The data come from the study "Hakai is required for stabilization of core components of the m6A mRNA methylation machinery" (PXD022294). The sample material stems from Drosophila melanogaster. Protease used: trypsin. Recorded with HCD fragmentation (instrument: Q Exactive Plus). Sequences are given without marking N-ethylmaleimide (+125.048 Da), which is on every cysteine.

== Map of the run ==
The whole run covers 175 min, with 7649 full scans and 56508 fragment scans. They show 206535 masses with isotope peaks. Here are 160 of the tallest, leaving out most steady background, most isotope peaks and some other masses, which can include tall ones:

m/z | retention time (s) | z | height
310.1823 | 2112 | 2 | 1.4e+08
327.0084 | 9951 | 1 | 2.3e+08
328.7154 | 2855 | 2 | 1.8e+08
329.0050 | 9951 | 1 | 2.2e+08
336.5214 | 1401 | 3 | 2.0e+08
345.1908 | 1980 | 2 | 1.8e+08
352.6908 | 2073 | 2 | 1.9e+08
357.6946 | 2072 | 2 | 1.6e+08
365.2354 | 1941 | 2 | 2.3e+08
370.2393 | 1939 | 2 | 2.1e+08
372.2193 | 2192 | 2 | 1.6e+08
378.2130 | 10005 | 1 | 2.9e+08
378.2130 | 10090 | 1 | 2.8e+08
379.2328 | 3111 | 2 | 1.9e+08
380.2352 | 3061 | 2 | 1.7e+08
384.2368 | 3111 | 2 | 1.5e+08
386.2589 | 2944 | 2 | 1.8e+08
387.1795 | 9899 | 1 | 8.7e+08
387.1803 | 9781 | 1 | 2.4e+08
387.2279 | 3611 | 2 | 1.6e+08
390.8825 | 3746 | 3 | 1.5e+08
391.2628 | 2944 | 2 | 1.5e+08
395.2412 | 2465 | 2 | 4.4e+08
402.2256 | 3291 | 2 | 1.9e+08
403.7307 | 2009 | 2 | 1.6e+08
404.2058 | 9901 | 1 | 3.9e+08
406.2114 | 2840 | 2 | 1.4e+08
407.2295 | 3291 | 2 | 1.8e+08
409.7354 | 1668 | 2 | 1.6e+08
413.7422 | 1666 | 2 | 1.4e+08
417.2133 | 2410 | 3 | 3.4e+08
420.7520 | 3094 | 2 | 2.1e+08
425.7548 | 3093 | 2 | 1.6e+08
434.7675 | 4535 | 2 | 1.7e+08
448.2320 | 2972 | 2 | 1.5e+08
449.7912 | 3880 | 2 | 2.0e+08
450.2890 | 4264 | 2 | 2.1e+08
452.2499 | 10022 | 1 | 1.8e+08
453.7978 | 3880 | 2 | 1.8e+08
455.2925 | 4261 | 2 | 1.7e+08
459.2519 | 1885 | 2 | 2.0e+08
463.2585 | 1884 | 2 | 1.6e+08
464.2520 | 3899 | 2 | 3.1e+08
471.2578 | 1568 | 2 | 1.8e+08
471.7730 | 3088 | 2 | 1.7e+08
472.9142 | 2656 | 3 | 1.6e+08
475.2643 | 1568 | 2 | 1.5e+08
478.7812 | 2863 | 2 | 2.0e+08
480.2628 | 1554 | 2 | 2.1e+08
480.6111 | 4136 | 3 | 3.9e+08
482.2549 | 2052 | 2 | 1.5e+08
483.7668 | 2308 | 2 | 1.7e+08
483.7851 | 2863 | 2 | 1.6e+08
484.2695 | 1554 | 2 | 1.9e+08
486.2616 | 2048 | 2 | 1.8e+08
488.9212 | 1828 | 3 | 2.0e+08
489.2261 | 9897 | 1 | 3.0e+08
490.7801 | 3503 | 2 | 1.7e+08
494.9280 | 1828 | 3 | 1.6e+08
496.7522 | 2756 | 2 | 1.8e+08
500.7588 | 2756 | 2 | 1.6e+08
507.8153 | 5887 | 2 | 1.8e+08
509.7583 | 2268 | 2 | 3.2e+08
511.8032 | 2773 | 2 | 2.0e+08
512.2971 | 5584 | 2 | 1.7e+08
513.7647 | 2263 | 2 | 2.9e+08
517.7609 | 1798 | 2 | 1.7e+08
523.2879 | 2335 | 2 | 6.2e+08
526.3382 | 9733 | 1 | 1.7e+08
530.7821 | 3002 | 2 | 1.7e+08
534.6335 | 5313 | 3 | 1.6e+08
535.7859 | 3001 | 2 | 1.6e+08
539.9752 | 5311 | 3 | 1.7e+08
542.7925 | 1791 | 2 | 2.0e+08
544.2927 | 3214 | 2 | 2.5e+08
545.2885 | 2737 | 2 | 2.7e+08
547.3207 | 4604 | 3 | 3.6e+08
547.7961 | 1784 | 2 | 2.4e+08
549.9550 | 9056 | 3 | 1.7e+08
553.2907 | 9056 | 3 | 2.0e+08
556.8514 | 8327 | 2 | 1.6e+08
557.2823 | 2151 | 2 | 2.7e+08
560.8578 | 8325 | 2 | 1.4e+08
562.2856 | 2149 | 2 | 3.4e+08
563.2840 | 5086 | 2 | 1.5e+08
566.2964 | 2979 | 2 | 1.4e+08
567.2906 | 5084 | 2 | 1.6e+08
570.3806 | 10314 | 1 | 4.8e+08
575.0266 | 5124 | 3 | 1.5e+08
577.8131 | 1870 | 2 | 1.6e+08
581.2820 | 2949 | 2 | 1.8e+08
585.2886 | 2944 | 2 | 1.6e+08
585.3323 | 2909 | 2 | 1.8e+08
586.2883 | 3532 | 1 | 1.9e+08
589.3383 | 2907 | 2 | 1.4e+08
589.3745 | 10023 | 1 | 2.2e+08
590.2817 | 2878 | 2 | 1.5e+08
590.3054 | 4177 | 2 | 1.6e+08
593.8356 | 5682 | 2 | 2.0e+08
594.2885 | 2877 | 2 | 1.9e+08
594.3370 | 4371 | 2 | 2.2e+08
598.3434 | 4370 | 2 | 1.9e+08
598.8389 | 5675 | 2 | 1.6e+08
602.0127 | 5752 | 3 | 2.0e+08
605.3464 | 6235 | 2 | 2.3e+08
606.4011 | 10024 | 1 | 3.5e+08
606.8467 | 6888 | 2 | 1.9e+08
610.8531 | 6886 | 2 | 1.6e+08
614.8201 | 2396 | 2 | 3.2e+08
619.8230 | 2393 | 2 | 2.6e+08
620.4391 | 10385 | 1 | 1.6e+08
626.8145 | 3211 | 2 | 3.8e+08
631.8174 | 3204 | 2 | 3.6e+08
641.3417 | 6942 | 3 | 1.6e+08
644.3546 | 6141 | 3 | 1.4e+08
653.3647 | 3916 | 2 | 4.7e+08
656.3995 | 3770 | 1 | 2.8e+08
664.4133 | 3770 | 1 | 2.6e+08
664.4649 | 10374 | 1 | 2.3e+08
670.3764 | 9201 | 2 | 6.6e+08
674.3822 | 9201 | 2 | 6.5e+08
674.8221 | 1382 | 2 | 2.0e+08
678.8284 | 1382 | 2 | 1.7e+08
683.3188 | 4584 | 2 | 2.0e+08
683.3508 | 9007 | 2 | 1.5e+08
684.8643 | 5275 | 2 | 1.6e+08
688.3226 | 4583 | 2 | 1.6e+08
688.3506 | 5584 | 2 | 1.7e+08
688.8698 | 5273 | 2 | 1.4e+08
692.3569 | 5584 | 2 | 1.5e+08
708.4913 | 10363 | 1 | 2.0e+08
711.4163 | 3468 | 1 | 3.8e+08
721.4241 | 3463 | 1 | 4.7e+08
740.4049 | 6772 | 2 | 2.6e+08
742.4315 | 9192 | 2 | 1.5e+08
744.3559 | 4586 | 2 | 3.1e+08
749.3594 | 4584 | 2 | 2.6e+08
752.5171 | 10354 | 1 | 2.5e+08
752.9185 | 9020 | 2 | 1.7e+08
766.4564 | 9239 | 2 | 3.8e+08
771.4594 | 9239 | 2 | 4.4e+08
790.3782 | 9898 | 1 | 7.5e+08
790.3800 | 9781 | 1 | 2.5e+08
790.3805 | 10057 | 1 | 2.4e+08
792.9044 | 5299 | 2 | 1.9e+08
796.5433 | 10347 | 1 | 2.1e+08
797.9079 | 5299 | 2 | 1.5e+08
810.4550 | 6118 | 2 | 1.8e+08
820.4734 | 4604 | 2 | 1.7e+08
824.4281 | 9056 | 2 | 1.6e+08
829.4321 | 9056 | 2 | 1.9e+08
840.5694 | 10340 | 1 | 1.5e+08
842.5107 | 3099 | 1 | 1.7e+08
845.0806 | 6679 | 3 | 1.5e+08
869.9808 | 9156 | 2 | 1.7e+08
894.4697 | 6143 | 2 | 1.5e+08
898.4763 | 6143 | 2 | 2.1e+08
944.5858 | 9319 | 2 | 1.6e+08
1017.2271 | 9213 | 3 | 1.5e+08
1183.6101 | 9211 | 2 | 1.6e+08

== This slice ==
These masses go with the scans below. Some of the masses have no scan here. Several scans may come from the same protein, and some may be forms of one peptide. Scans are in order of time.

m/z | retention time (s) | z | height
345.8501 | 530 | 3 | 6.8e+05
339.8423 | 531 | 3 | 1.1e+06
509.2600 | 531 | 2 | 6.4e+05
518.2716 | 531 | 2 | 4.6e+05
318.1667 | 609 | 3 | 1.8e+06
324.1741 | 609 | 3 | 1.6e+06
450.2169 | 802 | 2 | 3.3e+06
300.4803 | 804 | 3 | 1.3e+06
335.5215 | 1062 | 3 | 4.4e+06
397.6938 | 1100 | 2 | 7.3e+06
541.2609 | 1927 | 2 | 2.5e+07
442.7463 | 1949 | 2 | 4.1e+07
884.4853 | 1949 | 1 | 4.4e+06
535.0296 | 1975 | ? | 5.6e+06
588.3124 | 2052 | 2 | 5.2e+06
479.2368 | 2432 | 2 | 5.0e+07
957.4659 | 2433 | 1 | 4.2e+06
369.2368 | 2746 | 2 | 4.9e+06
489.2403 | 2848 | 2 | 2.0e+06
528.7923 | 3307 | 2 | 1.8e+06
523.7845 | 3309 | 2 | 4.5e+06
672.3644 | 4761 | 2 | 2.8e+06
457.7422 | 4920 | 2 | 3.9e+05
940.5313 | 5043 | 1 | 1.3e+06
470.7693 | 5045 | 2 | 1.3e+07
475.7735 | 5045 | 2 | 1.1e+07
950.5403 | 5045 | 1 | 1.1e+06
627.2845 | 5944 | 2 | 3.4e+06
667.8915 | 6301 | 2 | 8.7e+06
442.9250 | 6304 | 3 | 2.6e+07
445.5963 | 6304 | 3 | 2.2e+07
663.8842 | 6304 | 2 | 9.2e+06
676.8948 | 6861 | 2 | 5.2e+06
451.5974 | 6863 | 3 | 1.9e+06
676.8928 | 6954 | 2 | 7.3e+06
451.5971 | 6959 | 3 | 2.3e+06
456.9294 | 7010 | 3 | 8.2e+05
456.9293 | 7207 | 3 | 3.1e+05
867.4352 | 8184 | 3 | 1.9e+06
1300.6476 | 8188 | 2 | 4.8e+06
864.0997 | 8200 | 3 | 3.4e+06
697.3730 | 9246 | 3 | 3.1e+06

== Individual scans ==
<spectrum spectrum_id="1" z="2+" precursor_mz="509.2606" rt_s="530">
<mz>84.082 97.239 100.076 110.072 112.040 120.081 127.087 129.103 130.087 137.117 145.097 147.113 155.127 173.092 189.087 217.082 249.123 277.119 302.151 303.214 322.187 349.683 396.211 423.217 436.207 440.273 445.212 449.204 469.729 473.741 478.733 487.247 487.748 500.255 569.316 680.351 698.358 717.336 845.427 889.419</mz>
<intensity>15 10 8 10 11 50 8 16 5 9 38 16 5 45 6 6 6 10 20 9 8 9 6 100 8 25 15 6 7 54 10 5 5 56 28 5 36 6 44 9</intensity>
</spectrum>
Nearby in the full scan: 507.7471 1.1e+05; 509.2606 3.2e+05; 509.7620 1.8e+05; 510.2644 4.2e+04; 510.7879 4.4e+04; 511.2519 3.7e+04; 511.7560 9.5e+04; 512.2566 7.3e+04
What it could be:
1. ATFEEHRK	99%
Annotation:
- imm(K-NH3), 84.08
- imm(H), 110.07
- imm(F), 120.08
- y1-H2O, 129.10
- y1-NH3, 130.09
- a2, 145.10
- y1, 147.11
- b2, 173.09
- internal TF, 249.12
- internal FE, 277.12
- b3-H2O, 302.15
- y2, 303.21
- y5^2+, 349.68
- y6^2+, 423.22
- b7^2+, 436.21
- y3, 440.27
- b4, 449.20
- y7^2+, 473.74
- parent-H2O^2+, 500.26
- y4, 569.32
- y5-H2O, 680.35
- y5, 698.36
- y6, 845.43

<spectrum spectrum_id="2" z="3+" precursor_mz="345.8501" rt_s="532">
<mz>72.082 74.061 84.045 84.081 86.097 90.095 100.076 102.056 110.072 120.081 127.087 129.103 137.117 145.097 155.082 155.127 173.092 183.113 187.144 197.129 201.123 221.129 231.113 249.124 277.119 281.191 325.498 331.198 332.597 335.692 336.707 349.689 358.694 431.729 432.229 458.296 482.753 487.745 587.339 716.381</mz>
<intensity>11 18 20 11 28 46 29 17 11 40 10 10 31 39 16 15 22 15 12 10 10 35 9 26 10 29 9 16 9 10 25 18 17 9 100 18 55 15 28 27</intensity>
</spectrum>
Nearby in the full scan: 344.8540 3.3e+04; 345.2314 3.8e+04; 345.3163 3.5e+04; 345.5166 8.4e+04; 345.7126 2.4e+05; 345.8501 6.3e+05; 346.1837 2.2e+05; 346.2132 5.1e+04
Against scan 1, the neutral mass is about 18.02 Da heavier. Recurring here: scan 1's b2. Shifted by that mass, divided by the ion's charge: that scan's y3 to 458.30, y4 to 587.34, y5 to 716.38, y5^2+ to 358.69, y6^2+ to 432.23.
What it could be:
1. ATFEEHR(+10)K(+8)	99%
Annotation:
- imm(T), 74.06
- imm(E-H2O), 84.05
- imm(E), 102.06
- imm(H), 110.07
- imm(F), 120.08
- y1-H2O, 137.12
- a2, 145.10
- b2-H2O, 155.08
- y1, 155.13
- b2, 173.09
- internal TF-CO, 221.13
- internal TF-H2O, 231.11
- internal TF, 249.12
- internal FE, 277.12
- y5-H2O^2+, 349.69
- y5^2+, 358.69
- y6^2+, 432.23
- y3, 458.30
- y7^2+, 482.75
- y4, 587.34
- y5, 716.38

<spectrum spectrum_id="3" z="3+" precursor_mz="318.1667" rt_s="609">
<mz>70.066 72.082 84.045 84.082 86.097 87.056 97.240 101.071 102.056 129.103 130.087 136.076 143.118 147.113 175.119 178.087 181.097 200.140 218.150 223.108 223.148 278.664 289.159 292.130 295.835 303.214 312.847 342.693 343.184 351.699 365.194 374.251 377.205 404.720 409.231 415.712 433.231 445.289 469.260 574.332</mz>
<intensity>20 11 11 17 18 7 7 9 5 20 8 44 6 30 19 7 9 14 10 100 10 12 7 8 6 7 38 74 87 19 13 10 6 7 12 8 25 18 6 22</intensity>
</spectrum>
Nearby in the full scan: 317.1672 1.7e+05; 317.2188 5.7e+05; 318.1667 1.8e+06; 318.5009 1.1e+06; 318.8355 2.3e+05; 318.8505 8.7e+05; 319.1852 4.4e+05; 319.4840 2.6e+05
What it could be:
1. SYQEAAKR	99%
Annotation:
- imm(E-H2O), 84.05
- imm(K-NH3), 84.08
- imm(Q), 101.07
- imm(E), 102.06
- imm(Y), 136.08
- y1, 175.12
- internal AK, 200.14
- a2, 223.11
- y4^2+, 223.15
- y5-H2O^2+, 278.66
- y7^3+, 289.16
- internal YQ, 292.13
- y2, 303.21
- y6-H2O^2+, 342.69
- y6-NH3^2+, 343.18
- y6^2+, 351.70
- y3, 374.25
- y7^2+, 433.23
- y4, 445.29
- y5, 574.33

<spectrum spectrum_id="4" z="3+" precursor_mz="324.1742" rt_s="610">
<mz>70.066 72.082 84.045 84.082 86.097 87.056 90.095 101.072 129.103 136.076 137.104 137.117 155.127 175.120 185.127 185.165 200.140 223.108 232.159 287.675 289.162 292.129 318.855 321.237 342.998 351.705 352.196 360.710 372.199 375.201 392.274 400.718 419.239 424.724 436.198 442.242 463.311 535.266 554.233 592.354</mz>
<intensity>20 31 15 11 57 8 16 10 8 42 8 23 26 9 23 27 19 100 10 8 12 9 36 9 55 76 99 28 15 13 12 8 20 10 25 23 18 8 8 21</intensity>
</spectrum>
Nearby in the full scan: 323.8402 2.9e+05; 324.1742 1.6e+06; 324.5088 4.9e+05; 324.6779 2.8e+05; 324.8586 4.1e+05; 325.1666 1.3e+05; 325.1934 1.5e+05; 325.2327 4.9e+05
Against scan 3, this peptide measures about 18.02 Da heavier. Shifted by that mass, divided by the ion's charge: scan 3's y2 to 321.24, y3 to 392.27, y4 to 463.31, y4^2+ to 232.16, y5 to 592.35.
What it could be:
1. SYQEAAK(+8)R(+10)	99%
Annotation:
- imm(E-H2O), 84.05
- imm(Q), 101.07
- imm(Y), 136.08
- y1, 185.13
- a2, 223.11
- y4^2+, 232.16
- y5-H2O^2+, 287.68
- internal YQ, 292.13
- y2, 321.24
- y6-H2O^2+, 351.71
- y6-NH3^2+, 352.20
- y6^2+, 360.71
- y3, 392.27
- y7^2+, 442.24
- y4, 463.31
- y5, 592.35

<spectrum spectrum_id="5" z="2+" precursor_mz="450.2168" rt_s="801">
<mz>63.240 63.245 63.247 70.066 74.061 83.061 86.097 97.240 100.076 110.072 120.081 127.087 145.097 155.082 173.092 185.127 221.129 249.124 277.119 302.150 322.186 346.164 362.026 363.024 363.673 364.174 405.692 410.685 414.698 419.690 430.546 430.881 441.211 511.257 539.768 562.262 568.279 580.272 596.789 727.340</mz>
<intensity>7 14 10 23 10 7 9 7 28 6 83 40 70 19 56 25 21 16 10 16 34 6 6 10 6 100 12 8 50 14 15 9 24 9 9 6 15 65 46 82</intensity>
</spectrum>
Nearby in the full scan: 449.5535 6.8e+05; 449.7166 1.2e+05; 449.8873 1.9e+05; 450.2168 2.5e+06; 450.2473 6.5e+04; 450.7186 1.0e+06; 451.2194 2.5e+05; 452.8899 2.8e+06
Against scan 1, this peptide measures about 118.09 Da lighter. The peaks in common include that scan's b2. Moved by the same mass, divided by the ion's charge: scan 1's y2 to 185.13 (y1 here), y3 to 322.19 (y2 here), y5 to 580.27 (y4 here), y6 to 727.34 (y5 here), y6^2+ to 364.17 (y5^2+ here).
What it could be:
1. ATFEEHR(+10)	99%
Annotation:
- imm(T), 74.06
- imm(H), 110.07
- imm(F), 120.08
- a2, 145.10
- b2-H2O, 155.08
- b2, 173.09
- y1, 185.13
- internal TF-CO, 221.13
- internal TF, 249.12
- internal FE, 277.12
- b3-H2O, 302.15
- y2, 322.19
- y5^2+, 364.17
- y6-H2O^2+, 405.69
- y6^2+, 414.70
- parent-H2O^2+, 441.21
- y4-H2O, 562.26
- y4, 580.27
- y5, 727.34

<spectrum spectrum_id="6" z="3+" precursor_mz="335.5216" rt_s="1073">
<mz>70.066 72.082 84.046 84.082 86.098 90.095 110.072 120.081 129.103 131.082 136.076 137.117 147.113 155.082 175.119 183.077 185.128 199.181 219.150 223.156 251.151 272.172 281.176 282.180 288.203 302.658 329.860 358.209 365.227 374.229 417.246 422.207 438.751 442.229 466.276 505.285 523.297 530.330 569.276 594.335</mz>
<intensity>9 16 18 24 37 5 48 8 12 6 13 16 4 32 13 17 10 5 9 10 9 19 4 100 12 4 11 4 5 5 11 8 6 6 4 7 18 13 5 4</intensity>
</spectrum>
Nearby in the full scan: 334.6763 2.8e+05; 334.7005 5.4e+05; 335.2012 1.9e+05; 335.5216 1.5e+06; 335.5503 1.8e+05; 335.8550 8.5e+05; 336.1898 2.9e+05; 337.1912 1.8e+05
What it could be: none found

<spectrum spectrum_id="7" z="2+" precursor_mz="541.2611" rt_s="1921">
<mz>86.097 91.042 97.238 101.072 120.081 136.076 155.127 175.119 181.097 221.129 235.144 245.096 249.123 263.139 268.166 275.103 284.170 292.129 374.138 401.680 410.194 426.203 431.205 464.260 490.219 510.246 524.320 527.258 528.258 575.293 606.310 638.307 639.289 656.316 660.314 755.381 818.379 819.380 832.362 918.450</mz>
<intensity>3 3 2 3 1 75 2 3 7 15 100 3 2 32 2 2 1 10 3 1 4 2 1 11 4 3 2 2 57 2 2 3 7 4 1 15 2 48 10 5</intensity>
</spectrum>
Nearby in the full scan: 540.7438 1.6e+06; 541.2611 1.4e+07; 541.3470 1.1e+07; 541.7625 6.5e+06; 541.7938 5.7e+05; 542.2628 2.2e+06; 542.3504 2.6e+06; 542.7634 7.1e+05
What it could be:
1. YVYQHSER	30%
2. YVYHQSER	10%
3. none of these	60%
Two adjacent residues could be the other way round.
Annotation, taking the likeliest candidate:
- imm(Q), 101.07
- imm(Y), 136.08
- y1, 175.12
- a2, 235.14
- b2, 263.14
- internal YQ, 292.13
- y6-NH3^2+, 401.68
- y6^2+, 410.19
- b3, 426.20
- y4-H2O, 510.25
- y4, 528.26
- y5-H2O, 638.31
- y5-NH3, 639.29
- y5, 656.32
- y6, 819.38
- y7, 918.45

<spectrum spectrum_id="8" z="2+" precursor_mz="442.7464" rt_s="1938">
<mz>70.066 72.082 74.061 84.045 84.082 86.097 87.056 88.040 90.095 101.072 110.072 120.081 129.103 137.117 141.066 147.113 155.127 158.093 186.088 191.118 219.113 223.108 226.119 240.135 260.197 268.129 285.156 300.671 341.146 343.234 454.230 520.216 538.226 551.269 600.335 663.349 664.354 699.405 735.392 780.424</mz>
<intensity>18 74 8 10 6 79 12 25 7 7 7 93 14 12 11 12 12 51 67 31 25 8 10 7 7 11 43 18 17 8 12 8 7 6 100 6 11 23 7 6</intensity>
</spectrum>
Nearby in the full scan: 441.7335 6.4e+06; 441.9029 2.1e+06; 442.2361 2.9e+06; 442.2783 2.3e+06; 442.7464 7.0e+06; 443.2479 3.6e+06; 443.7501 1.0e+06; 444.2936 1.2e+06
What it could be:
1. NAVPNELK	95%
Annotation:
- imm(P), 70.07
- imm(V), 72.08
- imm(E-H2O), 84.05
- imm(K-NH3), 84.08
- imm(L/I), 86.10
- a1, 87.06
- y1-H2O, 129.10
- y1, 147.11
- a2, 158.09
- b2, 186.09
- y2, 260.20
- b3-NH3, 268.13
- b3, 285.16
- y5^2+, 300.67
- internal PNE, 341.15
- internal PNEL, 454.23
- y5, 600.34
- y6, 699.41

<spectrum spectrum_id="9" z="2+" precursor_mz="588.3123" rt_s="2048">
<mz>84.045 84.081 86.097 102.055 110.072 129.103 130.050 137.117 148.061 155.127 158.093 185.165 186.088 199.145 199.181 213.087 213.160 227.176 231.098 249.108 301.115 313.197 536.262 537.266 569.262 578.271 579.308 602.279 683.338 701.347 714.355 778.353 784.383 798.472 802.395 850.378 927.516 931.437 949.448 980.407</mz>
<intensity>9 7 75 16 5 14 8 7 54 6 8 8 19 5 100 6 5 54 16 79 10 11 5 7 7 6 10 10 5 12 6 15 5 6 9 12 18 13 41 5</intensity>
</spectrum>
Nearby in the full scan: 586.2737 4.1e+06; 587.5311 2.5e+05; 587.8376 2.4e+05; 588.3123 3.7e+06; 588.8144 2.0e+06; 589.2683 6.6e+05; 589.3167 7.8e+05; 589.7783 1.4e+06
What it could be:
1. LIVKNETETE	99%
Annotation:
- imm(E-H2O), 84.05
- imm(K-NH3), 84.08
- imm(L/I), 86.10
- imm(E), 102.06
- y1-H2O, 130.05
- y1, 148.06
- internal IV-CO, 185.17
- a2, 199.18
- internal IV, 213.16
- b2, 227.18
- y2-H2O, 231.10
- y2, 249.11
- parent-H2O^2+, 579.31
- b7, 798.47
- y7, 850.38
- b8, 927.52
- y8-H2O, 931.44
- y8, 949.45

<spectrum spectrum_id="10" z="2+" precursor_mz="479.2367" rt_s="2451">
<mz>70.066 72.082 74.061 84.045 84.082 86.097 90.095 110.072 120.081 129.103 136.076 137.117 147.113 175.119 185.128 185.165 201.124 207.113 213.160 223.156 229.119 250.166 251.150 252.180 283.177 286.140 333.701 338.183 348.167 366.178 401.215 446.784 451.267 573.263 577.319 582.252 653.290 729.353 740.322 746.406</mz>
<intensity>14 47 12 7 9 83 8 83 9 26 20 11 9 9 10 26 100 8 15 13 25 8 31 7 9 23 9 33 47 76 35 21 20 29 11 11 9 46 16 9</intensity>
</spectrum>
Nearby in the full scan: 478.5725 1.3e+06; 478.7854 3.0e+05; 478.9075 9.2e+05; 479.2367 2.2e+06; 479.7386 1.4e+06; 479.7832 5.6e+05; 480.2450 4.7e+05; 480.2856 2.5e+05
What it could be:
1. DIGVGDPER	98%
Annotation:
- imm(P), 70.07
- imm(V), 72.08
- imm(E-H2O), 84.05
- imm(L/I), 86.10
- y1, 175.12
- a2, 201.12
- b2, 229.12
- b3, 286.14
- y3, 401.22
- y5, 573.26
- y7, 729.35

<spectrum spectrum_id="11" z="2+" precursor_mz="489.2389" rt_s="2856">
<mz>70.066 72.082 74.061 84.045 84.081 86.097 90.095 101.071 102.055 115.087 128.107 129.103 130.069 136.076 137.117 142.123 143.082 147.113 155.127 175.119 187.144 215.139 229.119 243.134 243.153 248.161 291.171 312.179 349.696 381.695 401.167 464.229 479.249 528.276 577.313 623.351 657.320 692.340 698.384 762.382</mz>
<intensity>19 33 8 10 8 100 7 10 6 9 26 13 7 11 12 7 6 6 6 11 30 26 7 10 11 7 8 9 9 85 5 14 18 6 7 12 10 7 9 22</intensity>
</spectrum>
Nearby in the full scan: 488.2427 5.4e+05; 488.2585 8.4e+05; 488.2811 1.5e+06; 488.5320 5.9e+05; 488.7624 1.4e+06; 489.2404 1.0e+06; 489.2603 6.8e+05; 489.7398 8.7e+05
What it could be:
1. GDLDIAAM(ox)R	65%
2. none of these	35%
Annotation:
- imm(L/I), 86.10
- y1, 175.12
- b4, 401.17
- y4, 464.23
- y5, 577.31
- y6, 692.34

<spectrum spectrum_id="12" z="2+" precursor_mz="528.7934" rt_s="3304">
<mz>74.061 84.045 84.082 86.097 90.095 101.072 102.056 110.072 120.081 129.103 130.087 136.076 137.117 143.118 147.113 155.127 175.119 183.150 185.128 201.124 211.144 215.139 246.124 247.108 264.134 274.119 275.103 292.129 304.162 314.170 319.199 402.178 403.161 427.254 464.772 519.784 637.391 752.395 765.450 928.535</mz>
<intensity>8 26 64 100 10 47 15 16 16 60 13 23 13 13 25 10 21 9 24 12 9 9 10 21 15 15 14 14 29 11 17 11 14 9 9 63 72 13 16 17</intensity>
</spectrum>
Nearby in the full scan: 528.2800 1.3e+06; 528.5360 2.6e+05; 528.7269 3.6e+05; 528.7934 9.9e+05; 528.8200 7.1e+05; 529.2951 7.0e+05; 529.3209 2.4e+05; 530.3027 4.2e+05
What it could be:
1. QYQPLLER(+10)	99%
Annotation:
- imm(E-H2O), 84.05
- imm(L/I), 86.10
- a1, 101.07
- imm(E), 102.06
- imm(Y), 136.08
- internal PL-CO, 183.15
- y1, 185.13
- internal PL, 211.14
- a2, 264.13
- b2-H2O, 274.12
- b2-NH3, 275.10
- b2, 292.13
- y2, 314.17
- y5^2+, 319.20
- b3-H2O, 402.18
- b3-NH3, 403.16
- y3, 427.25
- parent-H2O^2+, 519.78
- y5, 637.39
- y6, 765.45

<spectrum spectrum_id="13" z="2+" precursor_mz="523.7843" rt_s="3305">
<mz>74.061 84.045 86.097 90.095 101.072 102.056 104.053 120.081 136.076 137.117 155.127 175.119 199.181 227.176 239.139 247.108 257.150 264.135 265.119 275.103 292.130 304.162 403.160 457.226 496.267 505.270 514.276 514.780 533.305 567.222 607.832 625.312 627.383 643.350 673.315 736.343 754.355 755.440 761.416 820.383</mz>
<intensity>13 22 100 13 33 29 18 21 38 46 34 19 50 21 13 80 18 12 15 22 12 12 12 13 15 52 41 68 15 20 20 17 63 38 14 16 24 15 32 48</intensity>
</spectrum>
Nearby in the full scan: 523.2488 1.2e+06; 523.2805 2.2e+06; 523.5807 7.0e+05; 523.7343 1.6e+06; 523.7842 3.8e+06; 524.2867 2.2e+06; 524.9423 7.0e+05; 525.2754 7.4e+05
Against scan 12, the neutral mass is about 10.02 Da lighter. Recurring here: scan 12's b2. Shifted by that mass: that scan's y5 to 627.38, y6 to 755.44.
What it could be:
1. QYQPLLER	98%
Annotation:
- imm(E-H2O), 84.05
- imm(L/I), 86.10
- a1, 101.07
- imm(E), 102.06
- imm(Y), 136.08
- y1, 175.12
- a2, 264.14
- b2-NH3, 275.10
- b2, 292.13
- y2, 304.16
- b3-NH3, 403.16
- parent-H2O^2+, 514.78
- y5, 627.38
- y6, 755.44

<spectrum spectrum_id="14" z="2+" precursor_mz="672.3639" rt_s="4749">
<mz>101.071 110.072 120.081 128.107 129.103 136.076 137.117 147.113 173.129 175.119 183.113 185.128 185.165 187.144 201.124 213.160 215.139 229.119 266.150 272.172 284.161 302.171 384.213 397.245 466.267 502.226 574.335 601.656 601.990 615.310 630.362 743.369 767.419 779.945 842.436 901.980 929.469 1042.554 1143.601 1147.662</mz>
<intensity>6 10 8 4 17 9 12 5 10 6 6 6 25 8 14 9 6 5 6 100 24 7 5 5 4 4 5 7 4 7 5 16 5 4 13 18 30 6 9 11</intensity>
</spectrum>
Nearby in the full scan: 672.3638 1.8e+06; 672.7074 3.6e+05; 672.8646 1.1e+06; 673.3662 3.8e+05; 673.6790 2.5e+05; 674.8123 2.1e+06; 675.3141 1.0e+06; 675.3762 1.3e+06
What it could be:
1. VTTLSVQIDDPR	99%
Annotation:
- imm(Q), 101.07
- a2, 173.13
- y1, 175.12
- b2-H2O, 183.11
- internal TL-CO, 187.14
- b2, 201.12
- internal TL, 215.14
- internal ID, 229.12
- y2, 272.17
- b3-H2O, 284.16
- b3, 302.17
- b4-H2O, 397.25
- y4, 502.23
- y5, 615.31
- y6, 743.37
- y7, 842.44
- y8, 929.47
- y9, 1042.55
- y10, 1143.60

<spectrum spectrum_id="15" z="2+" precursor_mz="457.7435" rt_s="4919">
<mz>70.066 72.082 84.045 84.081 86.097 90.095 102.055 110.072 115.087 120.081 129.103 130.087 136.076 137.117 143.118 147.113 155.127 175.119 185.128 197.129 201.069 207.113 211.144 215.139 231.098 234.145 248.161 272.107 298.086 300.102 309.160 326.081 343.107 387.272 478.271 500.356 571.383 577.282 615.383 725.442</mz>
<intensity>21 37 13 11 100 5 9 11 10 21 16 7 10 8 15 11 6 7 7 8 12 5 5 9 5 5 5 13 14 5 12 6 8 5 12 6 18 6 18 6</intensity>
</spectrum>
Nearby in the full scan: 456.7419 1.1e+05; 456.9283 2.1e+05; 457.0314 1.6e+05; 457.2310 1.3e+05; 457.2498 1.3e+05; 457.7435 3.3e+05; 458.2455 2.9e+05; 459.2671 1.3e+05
What it could be:
1. ACDLLVR	98%
Annotation:
- imm(V), 72.08
- imm(L/I), 86.10
- y1, 175.12
- a2, 272.11
- b2, 300.10
- y3, 387.27
- y4, 500.36
- y5, 615.38

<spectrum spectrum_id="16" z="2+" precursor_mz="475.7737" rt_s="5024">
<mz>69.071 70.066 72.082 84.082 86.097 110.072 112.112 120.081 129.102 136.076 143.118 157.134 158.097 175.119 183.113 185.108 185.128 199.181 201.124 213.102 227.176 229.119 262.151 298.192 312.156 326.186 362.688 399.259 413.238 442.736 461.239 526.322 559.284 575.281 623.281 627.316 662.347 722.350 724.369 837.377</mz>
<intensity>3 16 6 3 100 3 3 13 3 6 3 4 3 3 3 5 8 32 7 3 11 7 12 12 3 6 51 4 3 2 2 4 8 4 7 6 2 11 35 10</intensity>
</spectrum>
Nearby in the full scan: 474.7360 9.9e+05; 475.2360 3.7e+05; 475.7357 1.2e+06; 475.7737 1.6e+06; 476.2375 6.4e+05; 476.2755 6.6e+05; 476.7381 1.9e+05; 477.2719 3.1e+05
What it could be:
1. ILPCTLR(+10)	95%
Annotation:
- imm(P), 70.07
- imm(L/I), 86.10
- y1, 185.13
- a2, 199.18
- b2, 227.18
- y5^2+, 362.69
- y3, 399.26
- y4, 627.32
- y5, 724.37

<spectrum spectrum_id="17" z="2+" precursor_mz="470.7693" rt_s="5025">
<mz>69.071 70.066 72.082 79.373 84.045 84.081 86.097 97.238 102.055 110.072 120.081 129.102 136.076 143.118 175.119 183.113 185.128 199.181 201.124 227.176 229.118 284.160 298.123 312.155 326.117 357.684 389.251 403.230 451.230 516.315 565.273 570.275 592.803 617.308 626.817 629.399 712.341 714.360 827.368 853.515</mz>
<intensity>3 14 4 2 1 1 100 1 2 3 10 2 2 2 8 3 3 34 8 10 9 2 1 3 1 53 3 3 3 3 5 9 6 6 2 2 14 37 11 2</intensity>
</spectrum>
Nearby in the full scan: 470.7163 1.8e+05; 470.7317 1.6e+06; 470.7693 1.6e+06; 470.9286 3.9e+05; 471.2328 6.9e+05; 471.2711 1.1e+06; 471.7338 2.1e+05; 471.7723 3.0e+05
Relative to scan 16, this peptide measures about 10.01 Da lighter. Recurring here: scan 16's b2. Moved by the same mass, divided by the ion's charge: that scan's y1 to 175.12, y3 to 389.25, y4 to 617.31, y5 to 714.36, y5^2+ to 357.68.
What it could be:
1. ILPCTLR	90%
Annotation:
- imm(P), 70.07
- imm(L/I), 86.10
- y1, 175.12
- a2, 199.18
- b2, 227.18
- internal PC-CO, 298.12
- internal PC, 326.12
- y5^2+, 357.68
- y3, 389.25
- y4, 617.31
- y5, 714.36

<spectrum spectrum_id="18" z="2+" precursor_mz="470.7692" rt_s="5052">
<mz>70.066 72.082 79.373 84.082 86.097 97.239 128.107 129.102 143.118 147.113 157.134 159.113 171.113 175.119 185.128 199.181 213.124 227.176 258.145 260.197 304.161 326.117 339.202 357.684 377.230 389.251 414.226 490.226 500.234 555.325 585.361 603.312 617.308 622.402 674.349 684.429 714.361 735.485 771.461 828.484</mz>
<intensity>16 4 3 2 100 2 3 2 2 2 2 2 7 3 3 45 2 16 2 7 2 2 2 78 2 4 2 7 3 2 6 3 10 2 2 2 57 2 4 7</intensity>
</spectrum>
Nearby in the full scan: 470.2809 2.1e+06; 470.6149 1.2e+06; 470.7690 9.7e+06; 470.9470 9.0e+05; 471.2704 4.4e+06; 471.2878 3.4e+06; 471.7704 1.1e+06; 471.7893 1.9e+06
Same precursor as scan 17 and at about the same time. Recurring here: that scan's b2, y1, y3, y4, y5 and y5^2+.
What it could be:
1. ILPCTLR	98%
Annotation:
- imm(P), 70.07
- imm(L/I), 86.10
- y1, 175.12
- a2, 199.18
- b2, 227.18
- internal PC, 326.12
- y5^2+, 357.68
- y3, 389.25
- y6^2+, 414.23
- y4, 617.31
- y5, 714.36

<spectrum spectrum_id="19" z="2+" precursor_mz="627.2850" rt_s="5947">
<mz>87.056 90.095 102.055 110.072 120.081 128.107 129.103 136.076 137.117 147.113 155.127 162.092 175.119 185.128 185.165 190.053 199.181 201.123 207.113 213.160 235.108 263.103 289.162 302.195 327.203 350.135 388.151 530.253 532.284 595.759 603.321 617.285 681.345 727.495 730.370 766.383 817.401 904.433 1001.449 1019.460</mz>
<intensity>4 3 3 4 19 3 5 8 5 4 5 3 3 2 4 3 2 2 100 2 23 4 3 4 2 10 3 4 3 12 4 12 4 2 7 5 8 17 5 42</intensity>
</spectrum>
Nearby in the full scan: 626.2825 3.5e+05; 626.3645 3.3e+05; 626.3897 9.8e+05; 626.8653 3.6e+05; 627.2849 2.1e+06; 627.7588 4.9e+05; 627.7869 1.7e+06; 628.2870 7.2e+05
What it could be:
1. SFDSSISCFK(+8)	99%
Annotation:
- imm(F), 120.08
- y1-H2O, 137.12
- y1, 155.13
- internal SI, 201.12
- a2, 207.11
- b2, 235.11
- internal FD, 263.10
- y2, 302.20
- b3, 350.14
- y3, 530.25
- y4, 617.29
- y5, 730.37
- y6, 817.40
- y7, 904.43
- y8-H2O, 1001.45
- y8, 1019.46

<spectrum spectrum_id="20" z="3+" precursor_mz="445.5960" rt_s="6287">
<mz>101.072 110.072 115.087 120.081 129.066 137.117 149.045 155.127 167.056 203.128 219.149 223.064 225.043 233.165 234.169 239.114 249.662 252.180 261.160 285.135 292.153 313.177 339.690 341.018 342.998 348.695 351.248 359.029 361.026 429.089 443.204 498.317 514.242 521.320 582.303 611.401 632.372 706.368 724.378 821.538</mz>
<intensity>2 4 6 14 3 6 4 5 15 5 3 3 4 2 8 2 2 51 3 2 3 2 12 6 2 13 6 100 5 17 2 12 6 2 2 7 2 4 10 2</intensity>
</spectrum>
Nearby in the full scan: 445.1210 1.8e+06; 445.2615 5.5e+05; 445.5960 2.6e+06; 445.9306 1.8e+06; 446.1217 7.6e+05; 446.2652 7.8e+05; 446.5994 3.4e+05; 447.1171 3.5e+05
What it could be:
1. AGFHTPLLFVPK(+8)	99%
Annotation:
- a2, 101.07
- imm(H), 110.07
- imm(F), 120.08
- b2, 129.07
- y1-H2O, 137.12
- y1, 155.13
- y2-H2O, 234.17
- y4^2+, 249.66
- y2, 252.18
- y3, 351.25
- internal GFHT, 443.20
- y4, 498.32
- b5, 514.24
- y9-H2O^2+, 521.32
- y5, 611.40
- y11^2+, 632.37
- b7-H2O, 706.37
- b7, 724.38
- y7, 821.54

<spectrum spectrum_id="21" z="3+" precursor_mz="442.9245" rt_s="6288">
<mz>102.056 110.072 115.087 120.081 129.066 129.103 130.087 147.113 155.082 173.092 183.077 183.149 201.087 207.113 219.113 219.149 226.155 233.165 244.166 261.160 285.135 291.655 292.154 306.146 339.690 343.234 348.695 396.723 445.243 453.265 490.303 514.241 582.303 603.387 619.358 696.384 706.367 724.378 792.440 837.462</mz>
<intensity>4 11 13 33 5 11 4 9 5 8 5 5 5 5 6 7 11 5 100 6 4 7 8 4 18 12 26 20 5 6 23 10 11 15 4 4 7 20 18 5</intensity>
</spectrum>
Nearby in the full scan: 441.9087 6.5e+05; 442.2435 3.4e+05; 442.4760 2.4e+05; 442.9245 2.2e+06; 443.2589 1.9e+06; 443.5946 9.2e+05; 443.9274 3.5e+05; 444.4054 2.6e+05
Compared with scan 20, this peptide measures about 8.01 Da lighter. Recurring here: scan 20's b2, b5 and b7. Shifted by that mass: that scan's y1 to 147.11, y2 to 244.17, y3 to 343.23, y4 to 490.30, y5 to 603.39.
What it could be:
1. AGFHTPLLFVPK	99%
Annotation:
- imm(H), 110.07
- imm(F), 120.08
- b2, 129.07
- y1-H2O, 129.10
- y1-NH3, 130.09
- y1, 147.11
- y2-H2O, 226.16
- internal LF-CO, 233.17
- y2, 244.17
- internal LF, 261.16
- internal FH, 285.14
- y3, 343.23
- y4, 490.30
- b5, 514.24
- y5, 603.39
- y11-H2O^2+, 619.36
- a7, 696.38
- b7-H2O, 706.37
- b7, 724.38
- b8, 837.46

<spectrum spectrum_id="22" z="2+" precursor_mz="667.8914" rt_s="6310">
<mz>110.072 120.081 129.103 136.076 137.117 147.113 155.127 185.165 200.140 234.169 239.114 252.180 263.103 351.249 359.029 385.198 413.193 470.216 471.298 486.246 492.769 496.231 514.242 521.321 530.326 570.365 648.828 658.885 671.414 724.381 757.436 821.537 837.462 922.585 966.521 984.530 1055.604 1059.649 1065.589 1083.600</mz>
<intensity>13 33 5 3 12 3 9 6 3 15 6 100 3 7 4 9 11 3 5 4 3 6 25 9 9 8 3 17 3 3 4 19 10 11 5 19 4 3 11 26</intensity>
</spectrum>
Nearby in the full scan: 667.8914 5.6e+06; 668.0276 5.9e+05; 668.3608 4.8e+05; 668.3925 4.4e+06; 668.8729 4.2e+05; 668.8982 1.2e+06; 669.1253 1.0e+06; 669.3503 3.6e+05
The same neutral mass as scan 20, in a different charge state and at about the same time. Shared peaks include that scan's b5, b7, y1, y2, y3 and y7.
What it could be:
1. AGFHTPLLFVPK(+8)	99%
Annotation:
- imm(H), 110.07
- imm(F), 120.08
- y1-H2O, 137.12
- y1, 155.13
- y2-H2O, 234.17
- internal HT, 239.11
- y2, 252.18
- y3, 351.25
- a4, 385.20
- b4, 413.19
- internal PLLF, 471.30
- a5, 486.25
- b9^2+, 492.77
- b5-H2O, 496.23
- b5, 514.24
- y9-H2O^2+, 521.32
- y9^2+, 530.33
- internal PLLFV, 570.37
- parent-H2O^2+, 658.89
- b7, 724.38
- y7, 821.54
- b8, 837.46
- y8, 922.59
- b9-H2O, 966.52
- b9, 984.53
- a10, 1055.60
- y9, 1059.65
- b10-H2O, 1065.59
- b10, 1083.60

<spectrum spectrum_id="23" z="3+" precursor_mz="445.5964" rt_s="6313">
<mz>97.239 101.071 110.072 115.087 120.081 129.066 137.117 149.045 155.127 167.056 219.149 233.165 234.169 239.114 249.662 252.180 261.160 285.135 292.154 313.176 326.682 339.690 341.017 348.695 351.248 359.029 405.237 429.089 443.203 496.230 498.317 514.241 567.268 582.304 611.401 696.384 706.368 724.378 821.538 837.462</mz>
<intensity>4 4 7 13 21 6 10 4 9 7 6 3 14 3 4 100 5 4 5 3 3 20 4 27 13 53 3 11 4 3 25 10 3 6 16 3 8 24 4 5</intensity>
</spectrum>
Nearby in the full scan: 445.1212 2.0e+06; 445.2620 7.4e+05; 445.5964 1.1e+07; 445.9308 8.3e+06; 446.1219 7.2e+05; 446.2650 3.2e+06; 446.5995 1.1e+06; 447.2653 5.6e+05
The same neutral mass as scan 22, in a different charge state and at about the same time. Recurring here: scan 22's b5, b7, b8, y1, y2, y3 and y7.
What it could be:
1. AGFHTPLLFVPK(+8)	99%
Annotation:
- a2, 101.07
- imm(H), 110.07
- imm(F), 120.08
- b2, 129.07
- y1-H2O, 137.12
- y1, 155.13
- internal LF-CO, 233.17
- y2-H2O, 234.17
- internal HT, 239.11
- y4^2+, 249.66
- y2, 252.18
- internal LF, 261.16
- internal FH, 285.14
- y3, 351.25
- internal GFHT, 443.20
- b5-H2O, 496.23
- y4, 498.32
- b5, 514.24
- y5, 611.40
- a7, 696.38
- b7-H2O, 706.37
- b7, 724.38
- y7, 821.54
- b8, 837.46

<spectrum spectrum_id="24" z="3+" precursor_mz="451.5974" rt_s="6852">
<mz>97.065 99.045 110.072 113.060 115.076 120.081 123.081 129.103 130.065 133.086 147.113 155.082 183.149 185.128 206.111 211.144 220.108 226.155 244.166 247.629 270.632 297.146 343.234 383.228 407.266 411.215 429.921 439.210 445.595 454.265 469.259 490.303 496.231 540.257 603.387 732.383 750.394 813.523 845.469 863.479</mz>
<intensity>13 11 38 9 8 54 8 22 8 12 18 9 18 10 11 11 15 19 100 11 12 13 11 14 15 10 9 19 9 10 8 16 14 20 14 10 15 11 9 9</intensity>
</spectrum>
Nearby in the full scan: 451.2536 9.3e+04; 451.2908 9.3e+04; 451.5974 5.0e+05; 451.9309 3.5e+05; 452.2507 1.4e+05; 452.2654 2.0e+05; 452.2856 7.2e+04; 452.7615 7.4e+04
Against scan 21, the neutral mass is about 26.02 Da heavier. Recurring here: that scan's y1, y2, y3, y4 and y5. Moved by the same mass: that scan's b2 to 155.08, b5 to 540.26, b7 to 750.39, b8 to 863.48.
What it could be:
1. (+26)-AGFHTPLLFVPK	85%
2. none of these	15%
Annotation:
- imm(H), 110.07
- imm(F), 120.08
- y1-H2O, 129.10
- y1, 147.11
- b2, 155.08
- internal PL-CO, 183.15
- internal PL, 211.14
- b4^2+, 220.11
- y2-H2O, 226.16
- y2, 244.17
- b5^2+, 270.63
- y3, 343.23
- y7^2+, 407.27
- a4, 411.22
- b4, 439.21
- parent-H2O^3+, 445.60
- y4, 490.30
- b5, 540.26
- y5, 603.39
- b7-H2O, 732.38
- b7, 750.39
- y7, 813.52
- b8-H2O, 845.47
- b8, 863.48

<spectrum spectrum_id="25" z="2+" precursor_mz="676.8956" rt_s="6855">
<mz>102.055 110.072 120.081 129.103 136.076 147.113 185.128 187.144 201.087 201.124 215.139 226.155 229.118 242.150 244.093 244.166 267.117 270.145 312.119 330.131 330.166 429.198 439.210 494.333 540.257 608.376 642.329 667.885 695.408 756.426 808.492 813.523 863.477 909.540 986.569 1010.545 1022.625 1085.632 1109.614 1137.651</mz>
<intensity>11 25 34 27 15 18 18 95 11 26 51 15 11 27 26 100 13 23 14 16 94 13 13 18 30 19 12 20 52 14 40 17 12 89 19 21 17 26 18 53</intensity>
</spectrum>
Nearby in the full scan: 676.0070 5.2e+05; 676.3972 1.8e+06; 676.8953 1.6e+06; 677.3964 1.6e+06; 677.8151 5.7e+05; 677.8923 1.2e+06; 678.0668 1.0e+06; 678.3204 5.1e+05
What it could be:
1. (+26)-AGFHTPLLFVPK	40%
2. none of these	60%
Annotation:
- imm(H), 110.07
- imm(F), 120.08
- y1-H2O, 129.10
- y1, 147.11
- y2-H2O, 226.16
- y2, 244.17
- b4, 439.21
- b5, 540.26
- parent-H2O^2+, 667.89
- y7, 813.52
- b8, 863.48
- b9, 1010.55
- b10, 1109.61

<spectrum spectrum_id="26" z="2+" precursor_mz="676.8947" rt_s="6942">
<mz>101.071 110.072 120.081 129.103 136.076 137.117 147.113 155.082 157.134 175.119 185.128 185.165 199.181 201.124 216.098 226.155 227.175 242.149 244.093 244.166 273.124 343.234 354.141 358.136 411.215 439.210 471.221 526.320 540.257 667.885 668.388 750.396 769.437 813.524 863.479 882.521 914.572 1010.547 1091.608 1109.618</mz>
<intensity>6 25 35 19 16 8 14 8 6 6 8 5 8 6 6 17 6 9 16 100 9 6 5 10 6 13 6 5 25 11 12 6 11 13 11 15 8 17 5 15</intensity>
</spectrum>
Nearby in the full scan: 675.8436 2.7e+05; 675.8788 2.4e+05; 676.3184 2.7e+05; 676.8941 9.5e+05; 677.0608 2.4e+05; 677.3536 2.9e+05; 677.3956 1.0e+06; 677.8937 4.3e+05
Same neutral mass as scan 24, at another charge, but 2 min later. Recurring here: that scan's b4, b5, b7, b8, y1, y2, y3 and y7.
What it could be:
1. (+26)-AGFHTPLLFVPK	80%
2. none of these	20%
Annotation:
- imm(H), 110.07
- imm(F), 120.08
- y1-H2O, 129.10
- y1, 147.11
- b2, 155.08
- internal LL-CO, 199.18
- y2-H2O, 226.16
- internal LL, 227.18
- y2, 244.17
- y3, 343.23
- a4, 411.22
- b4, 439.21
- y9^2+, 526.32
- b5, 540.26
- parent-H2O^2+, 667.89
- parent-H2O^2+ isotope, 668.39
- b7, 750.40
- y7, 813.52
- b8, 863.48
- y8, 914.57
- b9, 1010.55
- b10-H2O, 1091.61
- b10, 1109.62

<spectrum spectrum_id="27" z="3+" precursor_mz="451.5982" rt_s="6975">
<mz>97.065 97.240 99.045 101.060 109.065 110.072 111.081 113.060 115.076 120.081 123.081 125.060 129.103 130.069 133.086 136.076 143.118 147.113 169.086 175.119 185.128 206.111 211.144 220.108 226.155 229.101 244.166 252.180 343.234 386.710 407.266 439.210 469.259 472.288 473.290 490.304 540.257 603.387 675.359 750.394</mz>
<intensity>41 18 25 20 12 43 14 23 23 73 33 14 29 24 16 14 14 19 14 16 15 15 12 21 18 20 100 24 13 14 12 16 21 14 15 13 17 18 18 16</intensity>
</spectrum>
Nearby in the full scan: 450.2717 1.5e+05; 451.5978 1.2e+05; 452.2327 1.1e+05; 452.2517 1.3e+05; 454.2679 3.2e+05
Same precursor as scan 24, but 2 min later. Shared peaks include scan 24's b5, b7, y1, y2, y3, y4, y5 and y7^2+.
What it could be:
1. (+26)-AGFHTPLLFVPK	85%
2. none of these	15%
Annotation:
- imm(H), 110.07
- imm(F), 120.08
- y1-H2O, 129.10
- y1, 147.11
- internal PL, 211.14
- b4^2+, 220.11
- y2-H2O, 226.16
- y2, 244.17
- y3, 343.23
- y7^2+, 407.27
- b4, 439.21
- y4, 490.30
- b5, 540.26
- y5, 603.39
- b7, 750.39

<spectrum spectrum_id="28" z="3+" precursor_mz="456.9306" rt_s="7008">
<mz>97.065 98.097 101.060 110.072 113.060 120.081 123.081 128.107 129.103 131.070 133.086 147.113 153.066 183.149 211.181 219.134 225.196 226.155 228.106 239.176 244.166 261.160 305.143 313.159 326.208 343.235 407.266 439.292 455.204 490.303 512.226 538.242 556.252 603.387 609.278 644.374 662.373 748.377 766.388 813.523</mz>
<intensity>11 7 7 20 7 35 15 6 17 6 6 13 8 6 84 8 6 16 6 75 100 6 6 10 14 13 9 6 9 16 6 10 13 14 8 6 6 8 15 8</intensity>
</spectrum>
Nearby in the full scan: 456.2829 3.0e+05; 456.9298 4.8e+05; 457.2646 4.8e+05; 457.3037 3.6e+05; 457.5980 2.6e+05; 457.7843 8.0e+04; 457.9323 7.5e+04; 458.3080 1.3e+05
Against scan 21, the neutral mass is about 42.02 Da heavier. Recurring here: scan 21's y1, y2, y3, y4 and y5. Moved by the same mass: scan 21's b5 to 556.25, b7 to 766.39.
What it could be:
1. (ac)-AGFHTPLLFVPK	80%
2. none of these	20%
Annotation:
- imm(H), 110.07
- imm(F), 120.08
- y1-H2O, 129.10
- y1, 147.11
- b2-H2O, 153.07
- y2-H2O, 226.16
- b4^2+, 228.11
- y2, 244.17
- internal LF, 261.16
- y3-NH3, 326.21
- y3, 343.24
- y7^2+, 407.27
- b4, 455.20
- y4, 490.30
- b5-H2O, 538.24
- b5, 556.25
- y5, 603.39
- b7-H2O, 748.38
- b7, 766.39
- y7, 813.52

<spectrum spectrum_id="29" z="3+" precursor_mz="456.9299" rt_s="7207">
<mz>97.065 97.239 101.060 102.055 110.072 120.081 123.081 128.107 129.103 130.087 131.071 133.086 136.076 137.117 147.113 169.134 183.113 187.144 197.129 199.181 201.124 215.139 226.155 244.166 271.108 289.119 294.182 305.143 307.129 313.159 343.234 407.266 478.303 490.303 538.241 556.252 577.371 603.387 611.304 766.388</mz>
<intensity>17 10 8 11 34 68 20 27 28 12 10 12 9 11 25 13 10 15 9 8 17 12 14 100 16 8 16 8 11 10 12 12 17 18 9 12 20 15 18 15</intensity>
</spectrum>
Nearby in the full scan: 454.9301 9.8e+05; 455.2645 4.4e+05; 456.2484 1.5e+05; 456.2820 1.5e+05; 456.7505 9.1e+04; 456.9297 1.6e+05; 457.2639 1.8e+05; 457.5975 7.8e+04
Compared with scan 21, this peptide measures about 42.02 Da heavier. Recurring here: that scan's y1, y2, y3, y4 and y5. Moved by the same mass: scan 21's b5 to 556.25, b7 to 766.39.
What it could be:
1. (ac)-AGFHTPLLFVPK	80%
2. none of these	20%
Annotation:
- imm(H), 110.07
- imm(F), 120.08
- y1-H2O, 129.10
- y1-NH3, 130.09
- y1, 147.11
- internal VP-CO, 169.13
- internal VP, 197.13
- y2-H2O, 226.16
- y2, 244.17
- y3, 343.23
- y7^2+, 407.27
- y4, 490.30
- b5-H2O, 538.24
- b5, 556.25
- y5, 603.39
- b7, 766.39

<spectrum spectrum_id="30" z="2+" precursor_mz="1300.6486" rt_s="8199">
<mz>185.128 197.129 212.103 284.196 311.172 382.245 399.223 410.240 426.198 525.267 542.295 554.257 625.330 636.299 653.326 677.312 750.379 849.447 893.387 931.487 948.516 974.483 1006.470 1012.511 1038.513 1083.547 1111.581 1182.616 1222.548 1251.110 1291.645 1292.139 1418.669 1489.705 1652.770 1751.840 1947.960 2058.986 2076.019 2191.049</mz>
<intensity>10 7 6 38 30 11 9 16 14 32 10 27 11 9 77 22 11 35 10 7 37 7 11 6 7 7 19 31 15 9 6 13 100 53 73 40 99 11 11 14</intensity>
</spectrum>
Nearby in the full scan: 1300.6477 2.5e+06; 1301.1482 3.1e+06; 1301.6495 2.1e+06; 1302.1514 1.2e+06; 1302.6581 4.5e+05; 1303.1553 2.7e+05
What it could be:
1. VPNVDQPVVYAPVSELTDYDDVR(+10)	99%
Annotation:
- y1, 185.13
- b2, 197.13
- internal PN, 212.10
- y2, 284.20
- b3, 311.17
- a4, 382.25
- y3, 399.22
- b4, 410.24
- internal PNVD, 426.20
- b5, 525.27
- internal PNVDQ, 554.26
- a6, 625.33
- b6-NH3, 636.30
- b6, 653.33
- y5, 677.31
- b7, 750.38
- b8, 849.45
- y7, 893.39
- b9-NH3, 931.49
- b9, 948.52
- y17^2+, 974.48
- y8, 1006.47
- y18^2+, 1038.51
- b10, 1111.58
- b11, 1182.62
- y10, 1222.55
- y22^2+, 1251.11
- parent-H2O^2+, 1291.65
- parent-NH3^2+, 1292.14
- y12, 1418.67
- y13, 1489.71
- y14, 1652.77
- y15, 1751.84
- y17, 1947.96
- y18-NH3, 2058.99
- y18, 2076.02
- y19, 2191.05

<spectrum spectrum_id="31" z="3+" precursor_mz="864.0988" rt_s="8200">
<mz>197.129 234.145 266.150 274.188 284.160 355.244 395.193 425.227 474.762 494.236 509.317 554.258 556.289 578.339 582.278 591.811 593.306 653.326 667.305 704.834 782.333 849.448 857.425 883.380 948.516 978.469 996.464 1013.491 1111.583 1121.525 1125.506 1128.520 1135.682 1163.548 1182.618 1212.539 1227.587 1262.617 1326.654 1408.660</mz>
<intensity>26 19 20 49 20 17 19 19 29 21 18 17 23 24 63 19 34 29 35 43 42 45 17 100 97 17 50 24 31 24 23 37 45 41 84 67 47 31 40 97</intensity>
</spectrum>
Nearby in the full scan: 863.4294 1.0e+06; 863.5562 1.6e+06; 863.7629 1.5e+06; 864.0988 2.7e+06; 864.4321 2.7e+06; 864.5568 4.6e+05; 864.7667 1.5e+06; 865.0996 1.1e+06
Relative to scan 30, the neutral mass is about 10.01 Da lighter. Shared peaks include that scan's b2, b6, b8, b9, b10 and b11. Shifted by that mass: that scan's y2 to 274.19, y5 to 667.31, y7 to 883.38, y8 to 996.46, y10 to 1212.54.
What it could be:
1. VPNVDQPVVYAPVSELTDYDDVR	98%
Annotation:
- b2, 197.13
- internal PVS-H2O, 266.15
- y2, 274.19
- internal PVS, 284.16
- internal PNVDQ, 554.26
- b6, 653.33
- y5, 667.31
- y12^2+, 704.83
- y6, 782.33
- b8, 849.45
- y7, 883.38
- b9, 948.52
- y8, 996.46
- b10, 1111.58
- y9, 1125.51
- b11, 1182.62
- y10, 1212.54
- y12, 1408.66

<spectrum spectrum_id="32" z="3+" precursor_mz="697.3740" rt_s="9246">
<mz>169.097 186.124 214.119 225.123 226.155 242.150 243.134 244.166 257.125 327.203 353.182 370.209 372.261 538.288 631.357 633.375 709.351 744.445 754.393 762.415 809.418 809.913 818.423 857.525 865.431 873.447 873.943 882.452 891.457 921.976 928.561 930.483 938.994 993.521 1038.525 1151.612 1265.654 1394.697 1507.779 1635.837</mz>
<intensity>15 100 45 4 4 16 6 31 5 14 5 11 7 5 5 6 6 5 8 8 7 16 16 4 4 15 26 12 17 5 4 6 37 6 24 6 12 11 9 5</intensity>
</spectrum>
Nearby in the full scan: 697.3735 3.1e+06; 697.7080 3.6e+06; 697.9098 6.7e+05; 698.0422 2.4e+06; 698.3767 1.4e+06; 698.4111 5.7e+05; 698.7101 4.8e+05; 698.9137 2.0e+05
What it could be:
1. NVLQQLENLFEENFKPK	99%
Annotation:
- a2, 186.12
- b2, 214.12
- internal LE-H2O, 225.12
- y2-H2O, 226.16
- internal LQ, 242.15
- internal LE, 243.13
- y2, 244.17
- internal QQ, 257.13
- b3, 327.20
- internal LQQ, 370.21
- y3, 372.26
- y5, 633.38
- y12^2+, 754.39
- y6, 762.42
- y13-H2O^2+, 809.42
- y13-NH3^2+, 809.91
- y13^2+, 818.42
- y7-H2O, 873.45
- y14-NH3^2+, 873.94
- y14^2+, 882.45
- y7, 891.46
- y15-NH3^2+, 930.48
- y15^2+, 938.99
- y8, 1038.53
- y9, 1151.61
- y10, 1265.65
- y11, 1394.70
- y12, 1507.78
- y13, 1635.84

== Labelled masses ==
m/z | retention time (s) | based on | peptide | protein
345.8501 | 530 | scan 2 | ATFEEHR(+10)K(+8) | Dip-B
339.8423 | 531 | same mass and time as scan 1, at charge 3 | ATFEEHRK | Dip-B
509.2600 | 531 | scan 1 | ATFEEHRK | Dip-B
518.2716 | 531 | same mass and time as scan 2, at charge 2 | ATFEEHR(+10)K(+8) | Dip-B
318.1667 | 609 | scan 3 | SYQEAAKR | Dip-B
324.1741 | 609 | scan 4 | SYQEAAK(+8)R(+10) | Dip-B
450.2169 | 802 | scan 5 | ATFEEHR(+10) | Dip-B
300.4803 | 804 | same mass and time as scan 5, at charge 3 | ATFEEHR(+10) | Dip-B
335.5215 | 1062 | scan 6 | no label | -
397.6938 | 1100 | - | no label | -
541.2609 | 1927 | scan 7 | YVYQHSER (only a guess) | -
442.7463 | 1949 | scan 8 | NAVPNELK | Dip-B
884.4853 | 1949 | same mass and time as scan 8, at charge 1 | NAVPNELK | Dip-B
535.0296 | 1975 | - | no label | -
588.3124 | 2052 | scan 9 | LIVKNETETE | GH14326p (Q9W282)
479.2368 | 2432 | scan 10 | DIGVGDPER | Dip-B
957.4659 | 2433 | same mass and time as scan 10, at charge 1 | DIGVGDPER | Dip-B
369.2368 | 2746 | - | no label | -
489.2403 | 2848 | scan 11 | GDLDIAAM(ox)R (uncertain) | GH14326p (Q9W282), if the peptide is right
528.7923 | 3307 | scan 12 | QYQPLLER(+10) | GH14326p (Q9W282)
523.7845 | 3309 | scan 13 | QYQPLLER | GH14326p (Q9W282)
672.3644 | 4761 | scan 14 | VTTLSVQIDDPR | Dip-B
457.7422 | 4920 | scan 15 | ACDLLVR | GH14326p (Q9W282)
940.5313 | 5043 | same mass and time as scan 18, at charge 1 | ILPCTLR | Dip-B
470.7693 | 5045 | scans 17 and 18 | ILPCTLR | Dip-B
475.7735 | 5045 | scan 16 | ILPCTLR(+10) | Dip-B
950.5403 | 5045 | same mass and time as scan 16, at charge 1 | ILPCTLR(+10) | Dip-B
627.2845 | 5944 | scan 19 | SFDSSISCFK(+8) | Dip-B
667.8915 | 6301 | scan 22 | AGFHTPLLFVPK(+8) | Dip-B
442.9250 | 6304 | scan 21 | AGFHTPLLFVPK | Dip-B
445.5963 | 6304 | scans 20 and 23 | AGFHTPLLFVPK(+8) | Dip-B
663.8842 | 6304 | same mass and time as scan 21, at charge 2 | AGFHTPLLFVPK | Dip-B
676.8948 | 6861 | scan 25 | (+26)-AGFHTPLLFVPK (only a guess) | Dip-B, if the peptide is right
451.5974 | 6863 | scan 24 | (+26)-AGFHTPLLFVPK | Dip-B
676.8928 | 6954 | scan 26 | (+26)-AGFHTPLLFVPK (uncertain) | Dip-B, if the peptide is right
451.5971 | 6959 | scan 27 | (+26)-AGFHTPLLFVPK | Dip-B
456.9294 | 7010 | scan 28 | (ac)-AGFHTPLLFVPK (uncertain) | Dip-B, if the peptide is right
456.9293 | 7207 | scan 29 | (ac)-AGFHTPLLFVPK (uncertain) | Dip-B, if the peptide is right
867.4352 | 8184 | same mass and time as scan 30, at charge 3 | VPNVDQPVVYAPVSELTDYDDVR(+10) | Dip-B
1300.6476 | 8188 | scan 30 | VPNVDQPVVYAPVSELTDYDDVR(+10) | Dip-B
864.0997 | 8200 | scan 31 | VPNVDQPVVYAPVSELTDYDDVR | Dip-B
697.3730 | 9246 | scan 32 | NVLQQLENLFEENFKPK | GH14326p (Q9W282)

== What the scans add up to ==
- Scans 1, 2, 3, 4, 5, 8, 10, 14, 16, 17, 18, 19, 20, 21, 22, 23, 24, 27, 30 and 31: 10 peptides of Dipeptidase B, isoform A (Dip-B, Q9VFQ9). These scans cover residues 6-12, 31-46, 50-90, 98-109, 145-156 and 176-184 of its 508 residues. Scans 25, 26, 28 and 29 may belong here too.
- Scans 9, 12, 13, 15 and 32: 4 peptides of GH14326p (Dmel\CG3045, Q9W282). These scans cover residues 242-248, 430-446, 464-471 and 490-499 of its 499 residues. Scan 11 may belong here too.